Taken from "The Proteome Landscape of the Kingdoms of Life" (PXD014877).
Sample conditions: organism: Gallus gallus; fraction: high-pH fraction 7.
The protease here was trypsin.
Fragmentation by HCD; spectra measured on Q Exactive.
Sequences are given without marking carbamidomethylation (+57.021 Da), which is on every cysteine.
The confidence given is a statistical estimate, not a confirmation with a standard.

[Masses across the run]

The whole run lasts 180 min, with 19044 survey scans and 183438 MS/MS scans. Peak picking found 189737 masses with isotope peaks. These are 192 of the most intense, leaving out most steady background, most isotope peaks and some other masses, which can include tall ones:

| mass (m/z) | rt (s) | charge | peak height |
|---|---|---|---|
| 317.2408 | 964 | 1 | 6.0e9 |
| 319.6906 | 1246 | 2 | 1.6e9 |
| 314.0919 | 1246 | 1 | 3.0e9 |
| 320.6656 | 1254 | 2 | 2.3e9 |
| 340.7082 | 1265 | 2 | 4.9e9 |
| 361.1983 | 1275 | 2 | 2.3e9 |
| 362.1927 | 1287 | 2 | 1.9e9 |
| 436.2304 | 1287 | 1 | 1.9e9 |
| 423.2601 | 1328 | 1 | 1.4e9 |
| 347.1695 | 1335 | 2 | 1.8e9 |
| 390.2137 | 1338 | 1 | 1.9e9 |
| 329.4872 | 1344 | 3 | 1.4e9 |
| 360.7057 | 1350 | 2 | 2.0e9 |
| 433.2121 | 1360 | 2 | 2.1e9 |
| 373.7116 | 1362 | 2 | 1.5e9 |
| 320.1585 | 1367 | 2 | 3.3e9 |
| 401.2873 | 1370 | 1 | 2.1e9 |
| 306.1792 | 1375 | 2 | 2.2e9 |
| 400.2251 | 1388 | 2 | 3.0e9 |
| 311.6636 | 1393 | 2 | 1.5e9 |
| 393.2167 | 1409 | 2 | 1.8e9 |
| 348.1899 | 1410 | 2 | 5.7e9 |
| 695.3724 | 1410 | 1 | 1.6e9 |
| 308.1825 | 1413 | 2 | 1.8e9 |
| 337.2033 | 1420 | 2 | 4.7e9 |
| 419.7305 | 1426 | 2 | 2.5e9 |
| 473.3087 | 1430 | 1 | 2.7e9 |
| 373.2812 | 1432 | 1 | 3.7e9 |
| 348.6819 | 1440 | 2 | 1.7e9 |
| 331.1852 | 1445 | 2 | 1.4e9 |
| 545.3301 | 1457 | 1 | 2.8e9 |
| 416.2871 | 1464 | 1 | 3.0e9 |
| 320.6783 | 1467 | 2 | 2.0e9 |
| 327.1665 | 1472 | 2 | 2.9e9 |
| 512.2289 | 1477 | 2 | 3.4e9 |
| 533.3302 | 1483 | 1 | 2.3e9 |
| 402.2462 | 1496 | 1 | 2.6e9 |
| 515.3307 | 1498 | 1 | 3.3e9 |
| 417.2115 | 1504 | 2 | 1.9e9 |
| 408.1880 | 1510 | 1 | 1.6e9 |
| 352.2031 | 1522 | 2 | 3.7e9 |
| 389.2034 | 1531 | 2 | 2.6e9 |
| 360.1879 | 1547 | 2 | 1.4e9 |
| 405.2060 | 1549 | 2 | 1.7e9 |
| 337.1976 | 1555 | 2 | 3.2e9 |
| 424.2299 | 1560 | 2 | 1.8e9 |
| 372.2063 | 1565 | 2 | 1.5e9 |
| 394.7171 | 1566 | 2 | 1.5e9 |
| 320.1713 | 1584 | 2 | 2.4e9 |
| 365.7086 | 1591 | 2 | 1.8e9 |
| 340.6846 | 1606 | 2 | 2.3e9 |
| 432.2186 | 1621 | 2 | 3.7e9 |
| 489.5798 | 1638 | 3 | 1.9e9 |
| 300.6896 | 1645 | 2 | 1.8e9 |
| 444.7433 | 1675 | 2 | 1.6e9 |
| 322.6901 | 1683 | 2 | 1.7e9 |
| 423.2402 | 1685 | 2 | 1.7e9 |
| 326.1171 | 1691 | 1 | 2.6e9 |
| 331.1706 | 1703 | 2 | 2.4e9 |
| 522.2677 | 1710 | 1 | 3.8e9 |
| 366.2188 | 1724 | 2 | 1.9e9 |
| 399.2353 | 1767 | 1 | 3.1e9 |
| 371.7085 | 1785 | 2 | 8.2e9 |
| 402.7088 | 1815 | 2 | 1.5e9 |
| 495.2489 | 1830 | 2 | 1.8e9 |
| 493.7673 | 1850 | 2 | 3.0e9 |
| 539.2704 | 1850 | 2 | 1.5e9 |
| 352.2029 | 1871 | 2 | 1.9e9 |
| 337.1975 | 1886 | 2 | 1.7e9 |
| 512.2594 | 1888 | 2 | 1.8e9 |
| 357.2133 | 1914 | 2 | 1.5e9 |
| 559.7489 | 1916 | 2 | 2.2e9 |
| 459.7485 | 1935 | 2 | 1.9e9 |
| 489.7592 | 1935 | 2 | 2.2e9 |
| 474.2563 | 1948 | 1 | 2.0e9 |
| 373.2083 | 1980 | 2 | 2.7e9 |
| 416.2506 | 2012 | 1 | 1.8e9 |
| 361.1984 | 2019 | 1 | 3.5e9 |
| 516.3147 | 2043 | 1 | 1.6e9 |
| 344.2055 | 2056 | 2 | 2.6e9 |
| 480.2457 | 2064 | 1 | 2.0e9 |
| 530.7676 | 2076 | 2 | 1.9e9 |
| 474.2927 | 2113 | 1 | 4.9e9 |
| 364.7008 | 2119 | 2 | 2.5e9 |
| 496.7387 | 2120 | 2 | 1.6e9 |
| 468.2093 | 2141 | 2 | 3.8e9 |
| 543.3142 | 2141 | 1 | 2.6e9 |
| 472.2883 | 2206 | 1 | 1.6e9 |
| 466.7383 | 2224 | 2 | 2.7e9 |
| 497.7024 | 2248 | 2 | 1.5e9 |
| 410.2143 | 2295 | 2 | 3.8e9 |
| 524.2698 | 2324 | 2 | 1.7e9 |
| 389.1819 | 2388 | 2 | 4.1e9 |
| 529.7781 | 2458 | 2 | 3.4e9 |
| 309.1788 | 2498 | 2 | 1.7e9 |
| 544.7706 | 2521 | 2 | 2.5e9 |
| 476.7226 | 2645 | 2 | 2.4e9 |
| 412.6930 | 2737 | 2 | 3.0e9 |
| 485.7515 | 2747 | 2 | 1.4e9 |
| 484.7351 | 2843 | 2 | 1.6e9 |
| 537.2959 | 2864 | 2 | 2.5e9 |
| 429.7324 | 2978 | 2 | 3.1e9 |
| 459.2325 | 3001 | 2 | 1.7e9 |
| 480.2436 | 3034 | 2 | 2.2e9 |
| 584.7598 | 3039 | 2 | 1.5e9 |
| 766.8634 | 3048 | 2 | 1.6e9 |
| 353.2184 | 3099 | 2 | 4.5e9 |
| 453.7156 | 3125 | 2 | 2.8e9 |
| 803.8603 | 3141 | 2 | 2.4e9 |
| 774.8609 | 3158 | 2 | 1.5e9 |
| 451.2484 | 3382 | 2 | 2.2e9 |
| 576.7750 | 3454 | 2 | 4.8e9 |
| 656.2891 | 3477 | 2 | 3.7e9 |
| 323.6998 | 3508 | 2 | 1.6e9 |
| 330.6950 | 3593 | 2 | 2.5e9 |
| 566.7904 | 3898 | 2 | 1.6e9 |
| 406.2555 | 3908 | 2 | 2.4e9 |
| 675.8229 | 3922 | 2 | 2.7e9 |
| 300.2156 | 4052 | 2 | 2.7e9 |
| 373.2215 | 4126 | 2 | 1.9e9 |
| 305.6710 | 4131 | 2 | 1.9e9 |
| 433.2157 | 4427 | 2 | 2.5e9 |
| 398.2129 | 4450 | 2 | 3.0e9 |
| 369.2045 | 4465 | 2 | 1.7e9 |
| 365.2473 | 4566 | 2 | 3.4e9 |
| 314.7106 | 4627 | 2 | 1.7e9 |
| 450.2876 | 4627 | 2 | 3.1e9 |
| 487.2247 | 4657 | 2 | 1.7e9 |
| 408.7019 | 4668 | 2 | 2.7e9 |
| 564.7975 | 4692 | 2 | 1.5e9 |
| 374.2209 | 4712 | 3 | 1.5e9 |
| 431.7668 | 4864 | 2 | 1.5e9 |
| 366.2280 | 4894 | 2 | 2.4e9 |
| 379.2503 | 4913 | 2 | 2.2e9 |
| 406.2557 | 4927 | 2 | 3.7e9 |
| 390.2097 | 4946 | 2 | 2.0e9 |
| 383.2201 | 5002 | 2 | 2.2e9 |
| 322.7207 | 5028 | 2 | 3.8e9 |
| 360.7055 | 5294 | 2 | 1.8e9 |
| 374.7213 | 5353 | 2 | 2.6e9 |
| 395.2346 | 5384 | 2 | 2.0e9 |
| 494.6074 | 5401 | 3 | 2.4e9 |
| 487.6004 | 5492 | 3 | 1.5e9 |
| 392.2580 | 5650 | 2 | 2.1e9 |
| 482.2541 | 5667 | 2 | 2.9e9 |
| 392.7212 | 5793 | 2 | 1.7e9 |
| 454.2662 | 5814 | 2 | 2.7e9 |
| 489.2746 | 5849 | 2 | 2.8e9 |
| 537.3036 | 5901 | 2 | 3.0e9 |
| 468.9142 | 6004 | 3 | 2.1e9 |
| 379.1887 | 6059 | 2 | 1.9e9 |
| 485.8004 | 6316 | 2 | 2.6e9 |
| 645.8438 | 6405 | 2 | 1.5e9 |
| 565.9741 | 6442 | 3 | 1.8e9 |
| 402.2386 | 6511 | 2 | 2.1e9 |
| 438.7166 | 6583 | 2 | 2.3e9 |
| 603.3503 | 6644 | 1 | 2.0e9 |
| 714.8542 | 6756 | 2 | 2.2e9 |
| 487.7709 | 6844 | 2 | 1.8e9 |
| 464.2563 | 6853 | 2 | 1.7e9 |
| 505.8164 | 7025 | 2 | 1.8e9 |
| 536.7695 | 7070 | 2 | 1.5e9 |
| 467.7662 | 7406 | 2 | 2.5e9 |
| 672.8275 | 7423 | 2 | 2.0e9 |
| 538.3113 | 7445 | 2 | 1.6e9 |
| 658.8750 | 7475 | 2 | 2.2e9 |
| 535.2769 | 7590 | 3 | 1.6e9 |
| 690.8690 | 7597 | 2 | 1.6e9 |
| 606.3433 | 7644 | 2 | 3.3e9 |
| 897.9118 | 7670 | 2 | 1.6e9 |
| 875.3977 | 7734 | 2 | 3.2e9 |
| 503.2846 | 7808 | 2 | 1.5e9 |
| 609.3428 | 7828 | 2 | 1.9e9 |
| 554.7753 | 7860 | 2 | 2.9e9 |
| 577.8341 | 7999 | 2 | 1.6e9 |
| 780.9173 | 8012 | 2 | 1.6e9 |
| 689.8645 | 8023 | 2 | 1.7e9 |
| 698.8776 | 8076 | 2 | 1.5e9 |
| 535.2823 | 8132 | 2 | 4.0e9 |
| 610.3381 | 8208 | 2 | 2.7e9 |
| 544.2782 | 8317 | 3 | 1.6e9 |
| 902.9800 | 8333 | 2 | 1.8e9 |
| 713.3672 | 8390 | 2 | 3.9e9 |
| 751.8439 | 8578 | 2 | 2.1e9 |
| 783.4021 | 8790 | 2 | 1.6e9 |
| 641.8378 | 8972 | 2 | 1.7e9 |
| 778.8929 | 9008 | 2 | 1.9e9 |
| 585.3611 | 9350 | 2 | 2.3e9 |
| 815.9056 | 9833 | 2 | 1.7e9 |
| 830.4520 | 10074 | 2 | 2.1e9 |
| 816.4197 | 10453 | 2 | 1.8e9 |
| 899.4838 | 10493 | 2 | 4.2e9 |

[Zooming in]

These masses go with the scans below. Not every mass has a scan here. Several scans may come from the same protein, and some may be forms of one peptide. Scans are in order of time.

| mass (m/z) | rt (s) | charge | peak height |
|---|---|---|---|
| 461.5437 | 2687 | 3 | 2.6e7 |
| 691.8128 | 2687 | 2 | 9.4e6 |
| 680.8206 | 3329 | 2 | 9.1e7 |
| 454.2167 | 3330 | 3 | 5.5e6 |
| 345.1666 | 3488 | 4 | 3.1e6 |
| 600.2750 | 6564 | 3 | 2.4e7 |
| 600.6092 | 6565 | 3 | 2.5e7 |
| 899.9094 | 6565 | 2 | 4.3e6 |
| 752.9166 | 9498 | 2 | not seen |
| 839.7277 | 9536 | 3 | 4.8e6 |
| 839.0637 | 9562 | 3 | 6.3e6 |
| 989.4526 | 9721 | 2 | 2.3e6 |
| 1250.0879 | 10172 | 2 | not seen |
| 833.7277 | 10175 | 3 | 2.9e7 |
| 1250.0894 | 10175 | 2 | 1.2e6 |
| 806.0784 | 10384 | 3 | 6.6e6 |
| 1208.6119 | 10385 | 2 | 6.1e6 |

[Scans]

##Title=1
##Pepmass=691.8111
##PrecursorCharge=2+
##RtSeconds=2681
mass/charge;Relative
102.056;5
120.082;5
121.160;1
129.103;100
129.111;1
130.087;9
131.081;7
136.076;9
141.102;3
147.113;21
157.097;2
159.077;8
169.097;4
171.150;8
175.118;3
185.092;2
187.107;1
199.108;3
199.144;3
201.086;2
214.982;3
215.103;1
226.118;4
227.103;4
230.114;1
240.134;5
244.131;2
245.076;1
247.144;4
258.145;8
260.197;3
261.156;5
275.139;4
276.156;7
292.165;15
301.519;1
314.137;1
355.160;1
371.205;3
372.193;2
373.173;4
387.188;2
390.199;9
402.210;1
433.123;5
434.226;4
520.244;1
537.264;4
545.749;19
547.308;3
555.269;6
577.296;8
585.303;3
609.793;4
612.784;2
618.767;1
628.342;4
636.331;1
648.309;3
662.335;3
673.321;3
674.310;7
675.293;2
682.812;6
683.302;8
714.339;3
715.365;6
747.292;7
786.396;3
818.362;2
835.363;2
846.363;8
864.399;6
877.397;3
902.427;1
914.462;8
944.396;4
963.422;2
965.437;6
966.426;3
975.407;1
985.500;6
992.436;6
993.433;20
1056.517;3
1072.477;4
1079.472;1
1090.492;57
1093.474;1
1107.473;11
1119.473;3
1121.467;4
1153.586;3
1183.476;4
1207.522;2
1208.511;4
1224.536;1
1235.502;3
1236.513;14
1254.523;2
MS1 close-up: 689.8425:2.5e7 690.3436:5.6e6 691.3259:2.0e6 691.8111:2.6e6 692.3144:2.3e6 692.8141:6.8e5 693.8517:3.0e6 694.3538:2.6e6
Labelled peaks: 147.11 y1 +K, 276.16 y2 +E, 390.20 y3 +N, 537.26 y4 +F, 636.33 y5 +V, 555.27 y9²⁺, 1224.54 y10 +D, 612.78 y10²⁺, 648.31 y11²⁺ +A, 159.08 b2 +SA, 747.29 b7, 846.36 b8 +V, 993.43 b9 +F, 1107.47 b10 +N, 1236.51 b11 +E, 618.77 b11²⁺, 129.10 y1-H2O, 130.09 y1-NH3, 258.15 y2-H2O, 372.19 y3-H2O, 373.17 y3-NH3, 520.24 y4-NH3, 1207.52 y10-NH3, 975.41 b9-H2O, 131.08 a2, 818.36 a8, 965.44 a9, 1079.47 a10, 682.81 precursor-H2O²⁺, 683.30 precursor-NH3²⁺, 371.21 internal RDV, 102.06 Imm-E, 120.08 Imm-F
Top candidate: SADSDRDVFNEK 99%
Protein: peptidylprolyl isomerase (PPWD1, F1NAJ2)

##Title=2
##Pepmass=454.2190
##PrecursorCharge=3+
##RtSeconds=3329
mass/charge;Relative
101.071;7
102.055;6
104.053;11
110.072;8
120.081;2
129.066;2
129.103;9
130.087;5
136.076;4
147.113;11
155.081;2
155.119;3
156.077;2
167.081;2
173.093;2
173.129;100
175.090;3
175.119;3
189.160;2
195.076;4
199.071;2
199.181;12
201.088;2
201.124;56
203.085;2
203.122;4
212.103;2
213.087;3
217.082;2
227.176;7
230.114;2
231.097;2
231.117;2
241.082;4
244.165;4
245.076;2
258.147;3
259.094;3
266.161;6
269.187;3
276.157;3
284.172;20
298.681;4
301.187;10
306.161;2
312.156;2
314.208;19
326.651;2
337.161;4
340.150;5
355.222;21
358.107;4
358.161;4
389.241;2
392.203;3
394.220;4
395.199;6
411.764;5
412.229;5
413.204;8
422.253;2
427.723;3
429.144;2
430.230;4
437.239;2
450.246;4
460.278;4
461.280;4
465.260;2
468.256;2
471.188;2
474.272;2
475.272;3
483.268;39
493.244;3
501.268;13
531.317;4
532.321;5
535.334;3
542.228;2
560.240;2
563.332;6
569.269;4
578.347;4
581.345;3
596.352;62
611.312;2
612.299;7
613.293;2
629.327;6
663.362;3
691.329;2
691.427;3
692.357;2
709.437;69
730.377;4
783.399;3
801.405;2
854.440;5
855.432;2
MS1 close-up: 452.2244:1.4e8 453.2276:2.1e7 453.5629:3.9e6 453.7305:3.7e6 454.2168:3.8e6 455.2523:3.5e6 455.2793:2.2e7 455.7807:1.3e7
Labelled peaks: 147.11 y1 +K, 244.17 y2 +P, 301.19 y3 +G, 430.23 y4 +E, 501.27 y5 +A, 629.33 y6 +Q, 730.38 y7 +T, 801.41 y8 +A, 259.09 b2 +EE, 358.16 b3 +V, 560.24 b5 +MA, 129.10 y1-H2O, 130.09 y1-NH3, 413.20 y4-NH3, 611.31 y6-H2O, 612.30 y6-NH3, 306.16 y6-H2O²⁺, 783.40 y8-H2O, 392.20 y8-H2O²⁺, 854.44 y9-H2O, 427.72 y9-H2O²⁺, 493.24 y10-H2O²⁺, 241.08 b2-H2O, 340.15 b3-H2O, 471.19 b4-H2O, 542.23 b5-H2O, 102.06 a1, 231.10 a2, 101.07 Imm-Q, 104.05 Imm-M
Top candidate: EEVMAATQAEGPK 99%
Protein: peptidylprolyl isomerase (PPWD1, F1NAJ2)

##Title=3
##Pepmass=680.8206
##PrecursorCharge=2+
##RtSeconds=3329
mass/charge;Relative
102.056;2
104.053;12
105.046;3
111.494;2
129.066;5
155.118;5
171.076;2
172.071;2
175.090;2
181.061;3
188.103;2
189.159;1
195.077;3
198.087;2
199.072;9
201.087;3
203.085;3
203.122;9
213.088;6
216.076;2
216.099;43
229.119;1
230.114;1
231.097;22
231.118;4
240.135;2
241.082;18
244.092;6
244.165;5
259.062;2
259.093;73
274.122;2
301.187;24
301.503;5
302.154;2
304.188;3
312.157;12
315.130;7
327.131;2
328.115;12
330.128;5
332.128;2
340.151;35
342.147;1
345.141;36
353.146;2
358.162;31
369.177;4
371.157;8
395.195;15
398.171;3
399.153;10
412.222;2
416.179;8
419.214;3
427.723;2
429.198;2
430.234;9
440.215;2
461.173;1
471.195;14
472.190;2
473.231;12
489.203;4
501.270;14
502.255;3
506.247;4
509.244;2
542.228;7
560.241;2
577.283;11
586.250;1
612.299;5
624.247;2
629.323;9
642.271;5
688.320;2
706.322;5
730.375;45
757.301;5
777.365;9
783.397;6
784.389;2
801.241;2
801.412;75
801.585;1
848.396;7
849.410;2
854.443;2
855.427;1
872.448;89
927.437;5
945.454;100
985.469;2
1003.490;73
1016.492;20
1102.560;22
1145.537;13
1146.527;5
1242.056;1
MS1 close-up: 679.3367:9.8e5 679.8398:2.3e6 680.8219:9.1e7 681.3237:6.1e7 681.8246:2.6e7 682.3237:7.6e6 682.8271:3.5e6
Same neutral mass as scan 2, at another charge and at about the same time. The peaks in common include that scan's b5, y2, y3, y4, y5, y6, y7 and y8.
Labelled peaks: 244.17 y2 +PK, 301.19 y3 +G, 430.23 y4 +E, 501.27 y5 +A, 629.32 y6 +Q, 730.38 y7 +T, 801.41 y8 +A, 872.45 y9 +A, 1003.49 y10 +M, 1102.56 y11 +V, 259.09 b2 +EE, 358.16 b3 +V, 489.20 b4 +M, 560.24 b5 +A, 412.22 y4-H2O, 612.30 y6-NH3, 783.40 y8-H2O, 784.39 y8-NH3, 854.44 y9-H2O, 855.43 y9-NH3, 427.72 y9-H2O²⁺, 241.08 b2-H2O, 340.15 b3-H2O, 471.20 b4-H2O, 542.23 b5-H2O, 102.06 a1, 231.10 a2, 175.09 internal MA-CO, 201.09 internal AE, 203.09 internal MA, 203.12 internal VM-CO, 229.12 internal EV, 230.11 internal TQ, 231.12 internal VM, 274.12 internal MAA, 302.15 internal VMA, 104.05 Imm-M
Top candidate: EEVMAATQAEGPK 90%
Protein: peptidylprolyl isomerase (PPWD1, F1NAJ2)

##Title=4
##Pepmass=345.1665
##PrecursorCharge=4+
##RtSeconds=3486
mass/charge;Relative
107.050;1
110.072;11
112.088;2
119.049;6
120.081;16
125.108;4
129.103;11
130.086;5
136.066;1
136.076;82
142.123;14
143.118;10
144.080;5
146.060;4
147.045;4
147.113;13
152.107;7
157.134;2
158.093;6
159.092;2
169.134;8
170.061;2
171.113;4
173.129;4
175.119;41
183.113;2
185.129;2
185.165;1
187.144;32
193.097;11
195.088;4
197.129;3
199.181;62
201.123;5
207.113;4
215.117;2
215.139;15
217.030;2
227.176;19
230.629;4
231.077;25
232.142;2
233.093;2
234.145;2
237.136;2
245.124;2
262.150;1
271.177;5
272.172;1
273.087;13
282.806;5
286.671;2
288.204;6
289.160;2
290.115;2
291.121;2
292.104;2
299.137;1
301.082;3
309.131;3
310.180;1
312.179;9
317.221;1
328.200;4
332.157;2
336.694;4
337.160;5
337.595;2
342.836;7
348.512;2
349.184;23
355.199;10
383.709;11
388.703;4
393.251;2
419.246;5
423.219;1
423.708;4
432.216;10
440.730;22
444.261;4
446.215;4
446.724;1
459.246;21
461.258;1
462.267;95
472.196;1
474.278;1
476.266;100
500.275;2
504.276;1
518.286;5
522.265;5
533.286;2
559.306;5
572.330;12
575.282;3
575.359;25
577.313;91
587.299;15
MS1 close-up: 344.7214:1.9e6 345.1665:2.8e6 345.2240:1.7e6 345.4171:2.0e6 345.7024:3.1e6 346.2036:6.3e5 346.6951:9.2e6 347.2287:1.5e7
Labelled peaks: 175.12 y1 +R, 312.18 y2 +H, 459.25 y3 +F, 572.33 y4 +I, 286.67 y4²⁺, 355.20 y5²⁺ +H, 237.14 y5³⁺, 383.71 y6²⁺ +G, 440.73 y7²⁺ +N, 522.27 y8²⁺ +Y, 348.51 y8³⁺, 158.09 y1-NH3, 432.22 y7-NH3²⁺, 309.13 internal NGH, 472.20 internal YNGH, 110.07 Imm-H, 112.09 Imm-R-NH3, 120.08 Imm-F, 136.08 Imm-Y
Top candidate: NGYYNGHIFHR 99%
Protein: peptidylprolyl isomerase (PPWD1, F1NAJ2)

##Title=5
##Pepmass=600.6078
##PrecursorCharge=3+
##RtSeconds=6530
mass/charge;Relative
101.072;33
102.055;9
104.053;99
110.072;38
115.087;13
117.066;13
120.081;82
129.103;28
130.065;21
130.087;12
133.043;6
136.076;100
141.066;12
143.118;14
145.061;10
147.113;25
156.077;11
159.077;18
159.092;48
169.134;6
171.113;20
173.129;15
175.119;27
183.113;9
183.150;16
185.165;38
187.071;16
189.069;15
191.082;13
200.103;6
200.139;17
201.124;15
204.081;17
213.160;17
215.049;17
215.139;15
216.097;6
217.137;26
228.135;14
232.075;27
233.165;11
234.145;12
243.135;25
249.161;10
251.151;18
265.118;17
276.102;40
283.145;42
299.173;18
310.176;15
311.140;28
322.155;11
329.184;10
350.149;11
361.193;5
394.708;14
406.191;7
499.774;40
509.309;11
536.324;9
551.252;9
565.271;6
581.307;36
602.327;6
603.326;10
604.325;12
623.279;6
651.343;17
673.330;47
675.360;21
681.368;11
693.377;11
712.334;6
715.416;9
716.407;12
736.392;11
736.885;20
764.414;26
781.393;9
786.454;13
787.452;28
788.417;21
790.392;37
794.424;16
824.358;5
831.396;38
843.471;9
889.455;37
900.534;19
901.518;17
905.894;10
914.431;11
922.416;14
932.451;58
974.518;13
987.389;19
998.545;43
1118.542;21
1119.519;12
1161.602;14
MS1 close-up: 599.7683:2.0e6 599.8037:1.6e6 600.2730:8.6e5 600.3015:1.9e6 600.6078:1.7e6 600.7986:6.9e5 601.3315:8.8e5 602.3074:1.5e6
Labelled peaks: 147.11 y1 +K, 310.18 y2 +Y, 673.33 y5 +PHE, 831.40 y7 +GT, 932.45 y8 +T, 1118.54 y9 +W, 145.06 b2 +SG, 276.10 b3 +M, 129.10 y1-H2O, 130.09 y1-NH3, 914.43 y8-H2O, 551.25 y9-NH3²⁺, 117.07 a2, 102.06 Imm-E, 104.05 Imm-M, 110.07 Imm-H, 136.08 Imm-Y, 159.09 Imm-W
Top candidate: SGMIEYWTGTPHEYK selected as M+1 99%
Protein: peptidylprolyl isomerase (PPWD1, F1NAJ2)

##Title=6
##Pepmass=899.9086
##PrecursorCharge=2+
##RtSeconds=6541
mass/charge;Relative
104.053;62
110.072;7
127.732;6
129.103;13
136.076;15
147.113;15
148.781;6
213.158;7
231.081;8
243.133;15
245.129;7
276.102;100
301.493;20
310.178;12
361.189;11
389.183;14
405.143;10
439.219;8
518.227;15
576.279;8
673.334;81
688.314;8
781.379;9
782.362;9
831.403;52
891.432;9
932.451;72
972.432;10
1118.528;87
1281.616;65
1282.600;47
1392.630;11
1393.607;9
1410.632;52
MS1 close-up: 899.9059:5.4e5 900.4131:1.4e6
Labelled peaks: 147.11 y1 +K, 310.18 y2 +Y, 439.22 y3 +E, 576.28 y4 +H, 673.33 y5 +P, 831.40 y7 +GT, 932.45 y8 +T, 1118.53 y9 +W, 1410.63 y11 +EY, 276.10 b3 +SGM, 389.18 b4 +I, 518.23 b5 +E, 129.10 y1-H2O, 1392.63 y11-H2O, 1393.61 y11-NH3, 361.19 a4, 243.13 internal IE, 104.05 Imm-M, 110.07 Imm-H, 136.08 Imm-Y
Top candidate: SGMIEYWTGTPHEYK 99%
Protein: peptidylprolyl isomerase (PPWD1, F1NAJ2)

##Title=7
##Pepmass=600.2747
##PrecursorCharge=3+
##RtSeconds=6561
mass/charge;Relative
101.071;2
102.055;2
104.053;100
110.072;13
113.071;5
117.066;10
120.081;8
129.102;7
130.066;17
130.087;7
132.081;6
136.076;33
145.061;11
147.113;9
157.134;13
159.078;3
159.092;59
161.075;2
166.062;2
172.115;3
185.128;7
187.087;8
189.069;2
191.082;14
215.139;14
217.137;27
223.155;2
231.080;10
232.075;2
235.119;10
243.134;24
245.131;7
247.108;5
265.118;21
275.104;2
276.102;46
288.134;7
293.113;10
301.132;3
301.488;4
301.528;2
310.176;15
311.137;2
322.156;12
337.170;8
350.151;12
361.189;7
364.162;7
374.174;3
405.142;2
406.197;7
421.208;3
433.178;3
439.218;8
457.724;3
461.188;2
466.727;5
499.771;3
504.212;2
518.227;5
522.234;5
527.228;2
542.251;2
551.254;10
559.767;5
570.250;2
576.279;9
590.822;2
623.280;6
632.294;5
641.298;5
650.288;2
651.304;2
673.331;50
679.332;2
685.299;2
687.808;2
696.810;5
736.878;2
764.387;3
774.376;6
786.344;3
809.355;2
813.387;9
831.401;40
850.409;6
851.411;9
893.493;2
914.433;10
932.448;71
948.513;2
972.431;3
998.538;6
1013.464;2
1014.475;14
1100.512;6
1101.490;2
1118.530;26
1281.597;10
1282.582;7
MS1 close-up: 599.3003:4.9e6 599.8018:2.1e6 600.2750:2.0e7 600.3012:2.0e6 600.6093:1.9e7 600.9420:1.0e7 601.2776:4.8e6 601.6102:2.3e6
Same neutral mass as scan 6, in a different charge state and at about the same time. The peaks in common include that scan's y1, y2, y3, y4, y5, y7, y8 and y9.
Labelled peaks: 147.11 y1 +K, 310.18 y2 +Y, 439.22 y3 +E, 576.28 y4 +H, 673.33 y5 +P, 337.17 y5²⁺, 774.38 y6 +T, 831.40 y7 +G, 932.45 y8 +T, 466.73 y8²⁺, 1118.53 y9 +W, 559.77 y9²⁺, 1281.60 y10 +Y, 641.30 y10²⁺, 145.06 b2 +SG, 276.10 b3 +M, 518.23 b5 +IE, 129.10 y1-H2O, 130.09 y1-NH3, 421.21 y3-H2O, 813.39 y7-H2O, 914.43 y8-H2O, 457.72 y8-H2O²⁺, 1100.51 y9-H2O, 551.25 y9-NH3²⁺, 632.29 y10-H2O²⁺, 696.81 y11-H2O²⁺, 117.07 a2, 159.08 internal TG, 161.08 internal GM-CO, 189.07 internal GM, 215.14 internal IE-CO, 217.14 internal MI-CO, 235.12 internal PH, 243.13 internal IE, 245.13 internal MI, 265.12 internal EY-CO, 275.10 internal EY-H2O, 288.13 internal WT, 293.11 internal EY, 322.16 internal YW-CO, 350.15 internal YW, 364.16 internal PHE, 374.17 internal MIE, 406.20 internal IEY, 527.23 internal PHEY, 102.06 Imm-E, 104.05 Imm-M, 110.07 Imm-H, 136.08 Imm-Y, 159.09 Imm-W
Top candidate: SGMIEYWTGTPHEYK 99%
Protein: peptidylprolyl isomerase (PPWD1, F1NAJ2)

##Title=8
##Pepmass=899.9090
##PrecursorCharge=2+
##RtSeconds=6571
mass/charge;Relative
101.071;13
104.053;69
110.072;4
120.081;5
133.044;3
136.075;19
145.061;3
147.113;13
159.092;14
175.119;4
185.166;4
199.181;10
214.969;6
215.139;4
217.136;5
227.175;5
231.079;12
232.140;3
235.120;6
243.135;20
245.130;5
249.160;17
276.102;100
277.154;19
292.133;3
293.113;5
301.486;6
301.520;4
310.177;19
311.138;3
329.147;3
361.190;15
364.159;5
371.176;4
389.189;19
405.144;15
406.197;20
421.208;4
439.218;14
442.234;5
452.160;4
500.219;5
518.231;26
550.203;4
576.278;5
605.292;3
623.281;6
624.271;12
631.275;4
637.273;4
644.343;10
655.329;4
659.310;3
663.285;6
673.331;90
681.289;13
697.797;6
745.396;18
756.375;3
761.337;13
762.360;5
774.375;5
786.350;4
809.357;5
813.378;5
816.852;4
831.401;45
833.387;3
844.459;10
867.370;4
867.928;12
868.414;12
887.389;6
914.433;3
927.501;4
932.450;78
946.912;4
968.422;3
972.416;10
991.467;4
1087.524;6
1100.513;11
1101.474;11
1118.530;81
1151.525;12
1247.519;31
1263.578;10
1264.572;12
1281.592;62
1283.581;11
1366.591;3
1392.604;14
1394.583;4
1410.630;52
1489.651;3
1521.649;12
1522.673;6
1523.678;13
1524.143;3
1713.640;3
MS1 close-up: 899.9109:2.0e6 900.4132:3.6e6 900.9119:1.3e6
The same precursor as scan 6. Shared peaks include that scan's y2, y3, y4, y5, y7, y8, y9 and y11.
Labelled peaks: 147.11 y1 +K, 310.18 y2 +Y, 439.22 y3 +E, 576.28 y4 +H, 673.33 y5 +P, 774.38 y6 +T, 831.40 y7 +G, 932.45 y8 +T, 1118.53 y9 +W, 1281.59 y10 +Y, 1410.63 y11 +E, 762.36 y12²⁺ +I, 145.06 b2 +SG, 276.10 b3 +M, 389.19 b4 +I, 518.23 b5 +E, 681.29 b6 +Y, 867.37 b7 +W, 968.42 b8 +T, 1489.65 b13, 421.21 y3-H2O, 655.33 y5-H2O, 756.38 y6-H2O, 914.43 y8-H2O, 1100.51 y9-H2O, 1263.58 y10-H2O, 1264.57 y10-NH3, 371.18 b4-H2O, 500.22 b5-H2O, 663.29 b6-H2O, 361.19 a4, 215.14 internal IE-CO, 217.14 internal MI-CO, 235.12 internal PH, 243.14 internal IE, 245.13 internal MI, 293.11 internal EY, 364.16 internal PHE, 406.20 internal IEY, 104.05 Imm-M, 110.07 Imm-H, 136.08 Imm-Y, 159.09 Imm-W
Top candidate: SGMIEYWTGTPHEYK 99%
Protein: peptidylprolyl isomerase (PPWD1, F1NAJ2)

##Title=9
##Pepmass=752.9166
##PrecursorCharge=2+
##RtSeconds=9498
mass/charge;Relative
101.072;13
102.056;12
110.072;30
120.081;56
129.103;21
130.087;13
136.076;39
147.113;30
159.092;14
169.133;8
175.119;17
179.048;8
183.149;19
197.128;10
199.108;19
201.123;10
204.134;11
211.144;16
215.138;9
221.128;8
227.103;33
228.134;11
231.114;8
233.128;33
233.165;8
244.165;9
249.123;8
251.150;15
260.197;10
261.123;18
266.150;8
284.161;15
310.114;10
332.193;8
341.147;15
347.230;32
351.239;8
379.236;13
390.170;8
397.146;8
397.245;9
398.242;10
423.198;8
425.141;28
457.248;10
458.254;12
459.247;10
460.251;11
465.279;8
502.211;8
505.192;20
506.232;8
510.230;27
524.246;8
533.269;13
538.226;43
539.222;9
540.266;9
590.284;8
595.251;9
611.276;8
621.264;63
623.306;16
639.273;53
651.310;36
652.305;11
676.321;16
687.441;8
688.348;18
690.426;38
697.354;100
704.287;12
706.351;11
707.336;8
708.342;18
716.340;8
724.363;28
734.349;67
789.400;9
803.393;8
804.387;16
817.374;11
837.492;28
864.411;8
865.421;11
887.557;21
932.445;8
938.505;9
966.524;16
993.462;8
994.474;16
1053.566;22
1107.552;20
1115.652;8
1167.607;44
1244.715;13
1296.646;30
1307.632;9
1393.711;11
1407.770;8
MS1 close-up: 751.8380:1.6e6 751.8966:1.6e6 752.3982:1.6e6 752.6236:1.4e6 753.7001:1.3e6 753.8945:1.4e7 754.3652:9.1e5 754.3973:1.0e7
Labelled peaks: 147.11 y1 +K, 347.23 y3 +TV, 687.44 y6 +INI, 887.56 y8 +SI, 1115.65 y10 +DI, 1244.72 y11 +E, 1407.77 y12 +Y, 261.12 b2 +PY, 390.17 b3 +E, 505.19 b4 +D, 129.10 y1-H2O, 130.09 y1-NH3, 233.13 a2, 102.06 Imm-E, 136.08 Imm-Y
Top candidate: PYEDISIINITVK 90%
Protein: peptidylprolyl isomerase (PPWD1, F1NAJ2)

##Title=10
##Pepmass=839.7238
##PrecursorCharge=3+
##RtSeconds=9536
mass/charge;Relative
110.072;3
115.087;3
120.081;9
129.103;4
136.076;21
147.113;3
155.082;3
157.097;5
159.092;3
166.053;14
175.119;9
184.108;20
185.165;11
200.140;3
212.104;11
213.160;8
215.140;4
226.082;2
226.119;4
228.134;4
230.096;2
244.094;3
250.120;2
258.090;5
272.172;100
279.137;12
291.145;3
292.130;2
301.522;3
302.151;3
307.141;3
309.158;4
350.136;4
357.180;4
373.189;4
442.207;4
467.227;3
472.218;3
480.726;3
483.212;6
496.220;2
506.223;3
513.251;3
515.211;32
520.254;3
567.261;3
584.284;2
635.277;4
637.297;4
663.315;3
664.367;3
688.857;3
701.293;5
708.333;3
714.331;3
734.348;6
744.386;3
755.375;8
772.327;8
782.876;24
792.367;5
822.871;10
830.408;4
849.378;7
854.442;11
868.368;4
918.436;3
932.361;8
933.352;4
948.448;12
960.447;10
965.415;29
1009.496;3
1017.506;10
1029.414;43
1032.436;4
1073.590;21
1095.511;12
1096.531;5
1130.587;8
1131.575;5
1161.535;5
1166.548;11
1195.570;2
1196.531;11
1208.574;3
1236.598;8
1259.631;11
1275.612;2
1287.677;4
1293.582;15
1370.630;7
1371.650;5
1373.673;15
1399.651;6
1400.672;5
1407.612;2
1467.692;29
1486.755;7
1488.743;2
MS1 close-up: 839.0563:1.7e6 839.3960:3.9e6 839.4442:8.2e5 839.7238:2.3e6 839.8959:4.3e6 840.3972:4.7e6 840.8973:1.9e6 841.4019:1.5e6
Labelled peaks: 175.12 y1 +R, 467.23 y3 +YE, 701.29 y5 +SM(+15.99), 772.33 y6 +A, 932.36 y7 +C, 1029.41 y8 +P, 515.21 y8²⁺, 213.16 b2 +VL, 755.38 b6, 854.44 b7 +V, 1017.51 b8 +Y, 1130.59 b9 +L, 1259.63 b10 +E, 1373.67 b11 +N, 1486.76 b12 +L, 637.30 y5-CH4SO, 708.33 y6-CH4SO, 868.37 y7-CH4SO, 965.42 y8-CH4SO, 483.21 y8-CH4SO²⁺, 185.17 a2, 357.18 internal LEN, 110.07 Imm-H, 120.08 Imm-F, 136.08 Imm-Y
Top candidate: VLEFEHVYLENLPCASM(+15.99)YER selected as M+2 98%
Protein: peptidylprolyl isomerase (PPWD1, F1NAJ2)

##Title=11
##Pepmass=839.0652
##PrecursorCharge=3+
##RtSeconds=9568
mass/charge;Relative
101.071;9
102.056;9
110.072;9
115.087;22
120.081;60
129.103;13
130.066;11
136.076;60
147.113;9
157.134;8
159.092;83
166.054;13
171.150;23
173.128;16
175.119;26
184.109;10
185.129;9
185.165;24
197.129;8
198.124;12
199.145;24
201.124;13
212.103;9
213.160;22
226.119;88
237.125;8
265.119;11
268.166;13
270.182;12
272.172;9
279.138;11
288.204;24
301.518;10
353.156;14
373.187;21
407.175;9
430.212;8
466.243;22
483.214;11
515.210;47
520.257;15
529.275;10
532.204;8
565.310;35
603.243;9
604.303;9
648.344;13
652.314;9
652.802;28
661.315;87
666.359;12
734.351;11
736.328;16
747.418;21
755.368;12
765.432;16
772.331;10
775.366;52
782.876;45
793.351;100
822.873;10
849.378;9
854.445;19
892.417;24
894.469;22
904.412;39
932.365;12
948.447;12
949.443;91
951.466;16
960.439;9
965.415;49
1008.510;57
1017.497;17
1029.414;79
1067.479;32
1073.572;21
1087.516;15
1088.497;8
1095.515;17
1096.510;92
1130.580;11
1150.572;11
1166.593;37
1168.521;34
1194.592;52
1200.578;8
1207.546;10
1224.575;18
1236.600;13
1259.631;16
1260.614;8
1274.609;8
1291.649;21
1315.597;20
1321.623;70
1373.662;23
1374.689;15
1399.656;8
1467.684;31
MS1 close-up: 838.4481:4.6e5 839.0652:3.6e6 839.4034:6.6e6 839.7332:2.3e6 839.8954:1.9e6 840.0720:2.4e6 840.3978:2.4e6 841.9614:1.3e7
Labelled peaks: 175.12 y1 +R, 772.33 y6, 932.37 y7 +C, 1029.41 y8 +P, 515.21 y8²⁺, 949.44 y15²⁺, 213.16 b2 +VL, 755.37 b6, 854.45 b7 +V, 1017.50 b8 +Y, 1130.58 b9 +L, 1259.63 b10 +E, 1373.66 b11 +N, 951.47 b16²⁺, 965.42 y8-CH4SO, 483.21 y8-CH4SO²⁺, 185.17 a2, 102.06 Imm-E, 110.07 Imm-H, 120.08 Imm-F, 136.08 Imm-Y
Top candidate: VLEFEHVYLENLPCASM(+15.99)YER 90%
Protein: peptidylprolyl isomerase (PPWD1, F1NAJ2)

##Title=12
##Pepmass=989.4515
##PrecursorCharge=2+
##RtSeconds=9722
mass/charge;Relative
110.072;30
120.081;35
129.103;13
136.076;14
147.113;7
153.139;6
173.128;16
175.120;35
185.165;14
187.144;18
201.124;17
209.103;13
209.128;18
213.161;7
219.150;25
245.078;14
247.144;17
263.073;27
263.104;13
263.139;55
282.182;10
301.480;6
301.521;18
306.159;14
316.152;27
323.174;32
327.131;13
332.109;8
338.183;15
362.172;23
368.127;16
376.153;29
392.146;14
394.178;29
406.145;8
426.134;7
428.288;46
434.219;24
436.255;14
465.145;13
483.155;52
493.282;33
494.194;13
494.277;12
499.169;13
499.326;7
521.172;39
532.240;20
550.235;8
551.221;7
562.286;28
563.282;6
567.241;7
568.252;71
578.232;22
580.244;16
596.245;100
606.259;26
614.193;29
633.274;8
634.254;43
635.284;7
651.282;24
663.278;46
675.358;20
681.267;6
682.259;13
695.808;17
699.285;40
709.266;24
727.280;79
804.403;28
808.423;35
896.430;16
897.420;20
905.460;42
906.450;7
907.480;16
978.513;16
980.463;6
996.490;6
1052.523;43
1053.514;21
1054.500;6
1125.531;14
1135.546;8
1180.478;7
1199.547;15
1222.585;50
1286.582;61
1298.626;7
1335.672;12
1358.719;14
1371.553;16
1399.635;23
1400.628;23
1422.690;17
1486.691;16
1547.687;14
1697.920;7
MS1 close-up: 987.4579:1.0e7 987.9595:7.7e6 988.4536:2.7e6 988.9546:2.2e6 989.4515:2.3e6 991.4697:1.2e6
Labelled peaks: 175.12 y1 +R, 306.16 y2 +M, 434.22 y3 +Q, 562.29 y4 +Q, 675.36 y5 +L, 804.40 y6 +E, 905.46 y7 +T, 1052.52 y8 +F, 1199.55 y9 +M(+15.99), 1286.58 y10 +S, 1486.69 y12 +SL, 247.14 b2 +VF, 362.17 b3 +D, 1222.59 y10-CH4SO, 635.28 y10-NH3²⁺, 1335.67 y11-CH4SO, 219.15 a2, 980.46 precursor-NH3²⁺, 332.11 internal DES, 392.15 internal FDE, 120.08 Imm-F
Top candidate: VFDESLSM(+15.99)FTELQQMR selected as M+1 90%
Protein: peptidylprolyl isomerase (PPWD1, F1NAJ2)

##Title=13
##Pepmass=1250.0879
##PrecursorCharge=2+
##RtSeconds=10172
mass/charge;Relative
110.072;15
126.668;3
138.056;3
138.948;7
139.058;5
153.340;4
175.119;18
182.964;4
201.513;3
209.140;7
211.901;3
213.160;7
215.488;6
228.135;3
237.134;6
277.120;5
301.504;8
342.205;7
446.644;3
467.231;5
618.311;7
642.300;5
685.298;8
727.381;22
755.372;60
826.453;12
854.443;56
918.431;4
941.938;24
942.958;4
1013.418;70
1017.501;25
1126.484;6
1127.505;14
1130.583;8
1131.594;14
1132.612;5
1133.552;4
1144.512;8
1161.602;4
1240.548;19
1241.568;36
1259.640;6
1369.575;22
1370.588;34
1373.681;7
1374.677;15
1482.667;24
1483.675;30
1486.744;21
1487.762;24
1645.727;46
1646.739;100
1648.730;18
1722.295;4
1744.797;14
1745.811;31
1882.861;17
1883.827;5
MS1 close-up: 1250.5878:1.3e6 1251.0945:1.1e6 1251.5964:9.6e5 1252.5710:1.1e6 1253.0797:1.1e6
Compared with scan 11, this peptide measures about 16.01 Da lighter. Shared peaks include scan 11's b2, b6, b7, b8, b9, b10, b11 and y1. Shifted by that mass: that scan's y8 to 1013.42.
Labelled peaks: 175.12 y1 +R, 467.23 y3 +YE, 685.30 y5 +SM, 1013.42 y8 +PCA, 1126.48 y9 +L, 1240.55 y10 +N, 1369.58 y11 +E, 1482.67 y12 +L, 1645.73 y13 +Y, 1744.80 y14 +V, 213.16 b2 +VL, 342.21 b3 +E, 618.31 b5 +FE, 755.37 b6 +H, 854.44 b7 +V, 1017.50 b8 +Y, 1130.58 b9 +L, 1259.64 b10 +E, 1373.68 b11 +N, 1486.74 b12 +L, 942.96 b16-NH3²⁺, 727.38 a6, 1241.57 precursor-NH3²⁺, 209.14 internal HV-CO, 228.14 internal NL, 237.13 internal HV, 277.12 internal EF, 110.07 Imm-H, 1370.59 y11+i, 1483.68 y12+i
Top candidate: VLEFEHVYLENLPCASMYER 99%
Protein: peptidylprolyl isomerase (PPWD1, F1NAJ2)

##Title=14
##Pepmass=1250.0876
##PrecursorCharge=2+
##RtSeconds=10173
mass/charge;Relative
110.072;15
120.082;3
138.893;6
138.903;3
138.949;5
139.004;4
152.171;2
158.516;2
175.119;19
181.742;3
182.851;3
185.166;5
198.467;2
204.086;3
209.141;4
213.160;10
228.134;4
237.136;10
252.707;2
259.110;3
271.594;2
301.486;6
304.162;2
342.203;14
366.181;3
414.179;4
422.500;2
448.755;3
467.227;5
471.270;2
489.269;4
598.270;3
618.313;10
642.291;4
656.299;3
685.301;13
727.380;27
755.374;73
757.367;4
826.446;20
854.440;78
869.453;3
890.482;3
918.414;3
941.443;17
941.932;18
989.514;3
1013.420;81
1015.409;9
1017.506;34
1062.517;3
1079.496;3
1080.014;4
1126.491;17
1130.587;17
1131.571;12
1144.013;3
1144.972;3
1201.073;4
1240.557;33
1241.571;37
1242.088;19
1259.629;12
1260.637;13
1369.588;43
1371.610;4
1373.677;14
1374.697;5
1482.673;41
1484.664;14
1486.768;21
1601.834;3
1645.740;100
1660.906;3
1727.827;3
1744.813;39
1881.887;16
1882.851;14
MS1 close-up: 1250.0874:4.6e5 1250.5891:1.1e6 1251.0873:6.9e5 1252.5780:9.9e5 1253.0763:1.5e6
The same precursor as scan 13 and at about the same time. The peaks in common include that scan's y5, y8, y9, y10, y11, y12, y13 and y14.
Labelled peaks: 175.12 y1 +R, 304.16 y2 +E, 467.23 y3 +Y, 598.27 y4 +M, 685.30 y5 +S, 1013.42 y8 +PCA, 1126.49 y9 +L, 1240.56 y10 +N, 1369.59 y11 +E, 1482.67 y12 +L, 1645.74 y13 +Y, 1744.81 y14 +V, 1881.89 y15 +H, 941.44 y15²⁺, 1079.50 y17²⁺ +FE, 1144.01 y18²⁺ +E, 213.16 b2 +VL, 342.20 b3 +E, 489.27 b4 +F, 618.31 b5 +E, 755.37 b6 +H, 854.44 b7 +V, 1017.51 b8 +Y, 1130.59 b9 +L, 1259.63 b10 +E, 1373.68 b11 +N, 1486.77 b12 +L, 185.17 a2, 727.38 a6, 826.45 a7, 989.51 a8, 1241.57 precursor-NH3²⁺, 209.14 internal HV-CO, 228.13 internal NL, 237.14 internal HV, 366.18 internal EHV, 414.18 internal FEH, 110.07 Imm-H, 120.08 Imm-F, 1260.64 b10+i
Top candidate: VLEFEHVYLENLPCASMYER 99%
Protein: peptidylprolyl isomerase (PPWD1, F1NAJ2)

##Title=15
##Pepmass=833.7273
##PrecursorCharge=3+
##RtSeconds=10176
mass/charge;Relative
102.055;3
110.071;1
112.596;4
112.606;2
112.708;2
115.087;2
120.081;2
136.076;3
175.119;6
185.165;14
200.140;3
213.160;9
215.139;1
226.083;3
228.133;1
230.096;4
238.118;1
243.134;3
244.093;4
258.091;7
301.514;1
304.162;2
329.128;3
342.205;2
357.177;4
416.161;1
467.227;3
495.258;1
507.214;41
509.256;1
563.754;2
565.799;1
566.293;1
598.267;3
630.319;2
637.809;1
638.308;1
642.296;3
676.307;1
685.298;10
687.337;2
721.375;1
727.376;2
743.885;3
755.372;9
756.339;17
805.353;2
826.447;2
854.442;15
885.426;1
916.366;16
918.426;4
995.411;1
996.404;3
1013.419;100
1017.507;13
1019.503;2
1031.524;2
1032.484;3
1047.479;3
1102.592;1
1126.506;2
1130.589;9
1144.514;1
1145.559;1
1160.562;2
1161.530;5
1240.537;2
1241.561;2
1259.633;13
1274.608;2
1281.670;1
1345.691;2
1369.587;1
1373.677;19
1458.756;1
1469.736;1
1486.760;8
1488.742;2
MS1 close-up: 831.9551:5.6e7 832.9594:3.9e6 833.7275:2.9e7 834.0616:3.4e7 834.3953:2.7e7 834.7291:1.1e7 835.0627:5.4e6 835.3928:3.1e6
Same neutral mass as scan 14, at another charge and at about the same time. Shared peaks include scan 14's y2, y3, y4, y5, y8, y9, y10 and y11.
Labelled peaks: 175.12 y1 +R, 304.16 y2 +E, 467.23 y3 +Y, 598.27 y4 +M, 685.30 y5 +S, 756.34 y6 +A, 916.37 y7 +C, 1013.42 y8 +P, 507.21 y8²⁺, 1126.51 y9 +L, 563.75 y9²⁺, 1240.54 y10 +N, 1369.59 y11 +E, 213.16 b2 +VL, 342.21 b3 +E, 755.37 b6 +FEH, 854.44 b7 +V, 1017.51 b8 +Y, 509.26 b8²⁺, 1130.59 b9 +L, 565.80 b9²⁺, 1259.63 b10 +E, 630.32 b10²⁺, 1373.68 b11 +N, 687.34 b11²⁺, 1486.76 b12 +L, 743.89 b12²⁺, 995.41 y8-H2O, 1469.74 b12-NH3, 185.17 a2, 727.38 a6, 826.45 a7, 1102.59 a9, 1458.76 a12, 200.14 internal NL-CO, 215.14 internal LE-CO, 226.08 internal EN-H2O, 228.13 internal NL, 230.10 internal PC-CO, 243.13 internal LE, 244.09 internal EN, 258.09 internal PC, 329.13 internal PCA, 357.18 internal LEN, 416.16 internal PCAS, 102.06 Imm-E, 110.07 Imm-H, 120.08 Imm-F, 136.08 Imm-Y
Top candidate: VLEFEHVYLENLPCASMYER 99%
Protein: peptidylprolyl isomerase (PPWD1, F1NAJ2)

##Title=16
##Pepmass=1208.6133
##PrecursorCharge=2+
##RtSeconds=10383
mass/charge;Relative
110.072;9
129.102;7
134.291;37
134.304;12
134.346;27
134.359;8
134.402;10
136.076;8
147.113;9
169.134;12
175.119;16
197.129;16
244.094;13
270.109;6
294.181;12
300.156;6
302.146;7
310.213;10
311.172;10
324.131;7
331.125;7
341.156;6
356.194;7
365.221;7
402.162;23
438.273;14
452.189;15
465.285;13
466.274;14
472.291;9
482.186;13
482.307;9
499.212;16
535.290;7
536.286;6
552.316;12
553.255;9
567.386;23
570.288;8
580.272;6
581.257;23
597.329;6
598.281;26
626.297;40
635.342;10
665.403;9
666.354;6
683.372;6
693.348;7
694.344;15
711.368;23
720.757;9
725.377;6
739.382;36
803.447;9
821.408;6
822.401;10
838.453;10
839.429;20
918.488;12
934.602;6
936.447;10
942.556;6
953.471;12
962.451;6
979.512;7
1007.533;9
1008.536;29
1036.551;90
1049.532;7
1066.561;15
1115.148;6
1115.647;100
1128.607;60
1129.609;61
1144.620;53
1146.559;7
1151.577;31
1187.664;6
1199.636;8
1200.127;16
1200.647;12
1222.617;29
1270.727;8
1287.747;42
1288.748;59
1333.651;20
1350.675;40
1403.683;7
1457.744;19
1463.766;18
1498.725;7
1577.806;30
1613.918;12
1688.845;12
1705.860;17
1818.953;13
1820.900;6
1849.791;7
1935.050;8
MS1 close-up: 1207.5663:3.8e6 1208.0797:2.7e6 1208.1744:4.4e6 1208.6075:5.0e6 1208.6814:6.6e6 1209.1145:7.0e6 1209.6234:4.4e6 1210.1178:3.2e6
Labelled peaks: 147.11 y1 +K, 294.18 y2 +F, 365.22 y3 +A, 626.30 y5 +CT, 739.38 y6 +I, 838.45 y7 +V, 1036.55 y9 +PT, 1151.58 y10 +D, 1222.62 y11 +A, 1350.68 y12 +Q, 1463.77 y13 +I, 1577.81 y14 +N, 1705.86 y15 +Q, 1818.95 y16 +L, 402.16 b4, 499.21 b5 +P, 598.28 b6 +V, 711.37 b7 +L, 839.43 b8 +Q, 953.47 b9 +N, 1066.56 b10 +I, 129.10 y1-H2O, 1333.65 y12-NH3, 1688.85 y15-NH3, 270.11 b3-H2O, 482.19 b5-NH3, 580.27 b6-H2O, 581.26 b6-NH3, 694.34 b7-NH3, 821.41 b8-H2O, 822.40 b8-NH3, 936.45 b9-NH3, 1049.53 b10-NH3, 570.29 a6, 683.37 a7, 310.21 internal PVL, 311.17 internal NPV, 331.13 internal SEN, 356.19 internal LQN, 438.27 internal PVLQ, 552.32 internal PVLQN, 665.40 internal PVLQNI
Top candidate: ASENPVLQNIQADPTVICTAFK 99%
Protein: peptidylprolyl isomerase (PPWD1, F1NAJ2)

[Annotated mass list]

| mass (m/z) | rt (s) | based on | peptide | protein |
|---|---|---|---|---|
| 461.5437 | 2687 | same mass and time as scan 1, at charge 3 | SADSDRDVFNEK | PPWD1 |
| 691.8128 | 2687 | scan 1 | SADSDRDVFNEK | PPWD1 |
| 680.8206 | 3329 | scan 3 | EEVMAATQAEGPK | PPWD1 |
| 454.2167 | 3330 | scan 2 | EEVMAATQAEGPK | PPWD1 |
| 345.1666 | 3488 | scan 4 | NGYYNGHIFHR | PPWD1 |
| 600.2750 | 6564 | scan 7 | SGMIEYWTGTPHEYK | PPWD1 |
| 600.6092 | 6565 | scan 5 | SGMIEYWTGTPHEYK selected as M+1 | PPWD1 |
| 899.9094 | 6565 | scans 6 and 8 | SGMIEYWTGTPHEYK | PPWD1 |
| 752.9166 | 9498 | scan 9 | PYEDISIINITVK | PPWD1 |
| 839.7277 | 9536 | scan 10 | VLEFEHVYLENLPCASM(+15.99)YER selected as M+2 | PPWD1 |
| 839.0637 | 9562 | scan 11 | VLEFEHVYLENLPCASM(+15.99)YER | PPWD1 |
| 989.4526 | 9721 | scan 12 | VFDESLSM(+15.99)FTELQQMR selected as M+1 | PPWD1 |
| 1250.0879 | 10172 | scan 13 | VLEFEHVYLENLPCASMYER | PPWD1 |
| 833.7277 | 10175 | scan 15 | VLEFEHVYLENLPCASMYER | PPWD1 |
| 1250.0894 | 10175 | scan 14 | VLEFEHVYLENLPCASMYER | PPWD1 |
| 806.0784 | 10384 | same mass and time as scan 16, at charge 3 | ASENPVLQNIQADPTVICTAFK | PPWD1 |
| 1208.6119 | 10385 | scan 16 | ASENPVLQNIQADPTVICTAFK | PPWD1 |

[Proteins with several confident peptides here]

- Scans 1, 2, 3, 4, 5, 6, 7, 8, 9, 10, 11, 12, 13, 14, 15 and 16: 8 peptides of peptidylprolyl isomerase (PPWD1, F1NAJ2). These scans cover residues 45-64, 223-237, 296-311, 402-423, 440-451, 455-467, 504-514 and 613-625 of its 625 residues.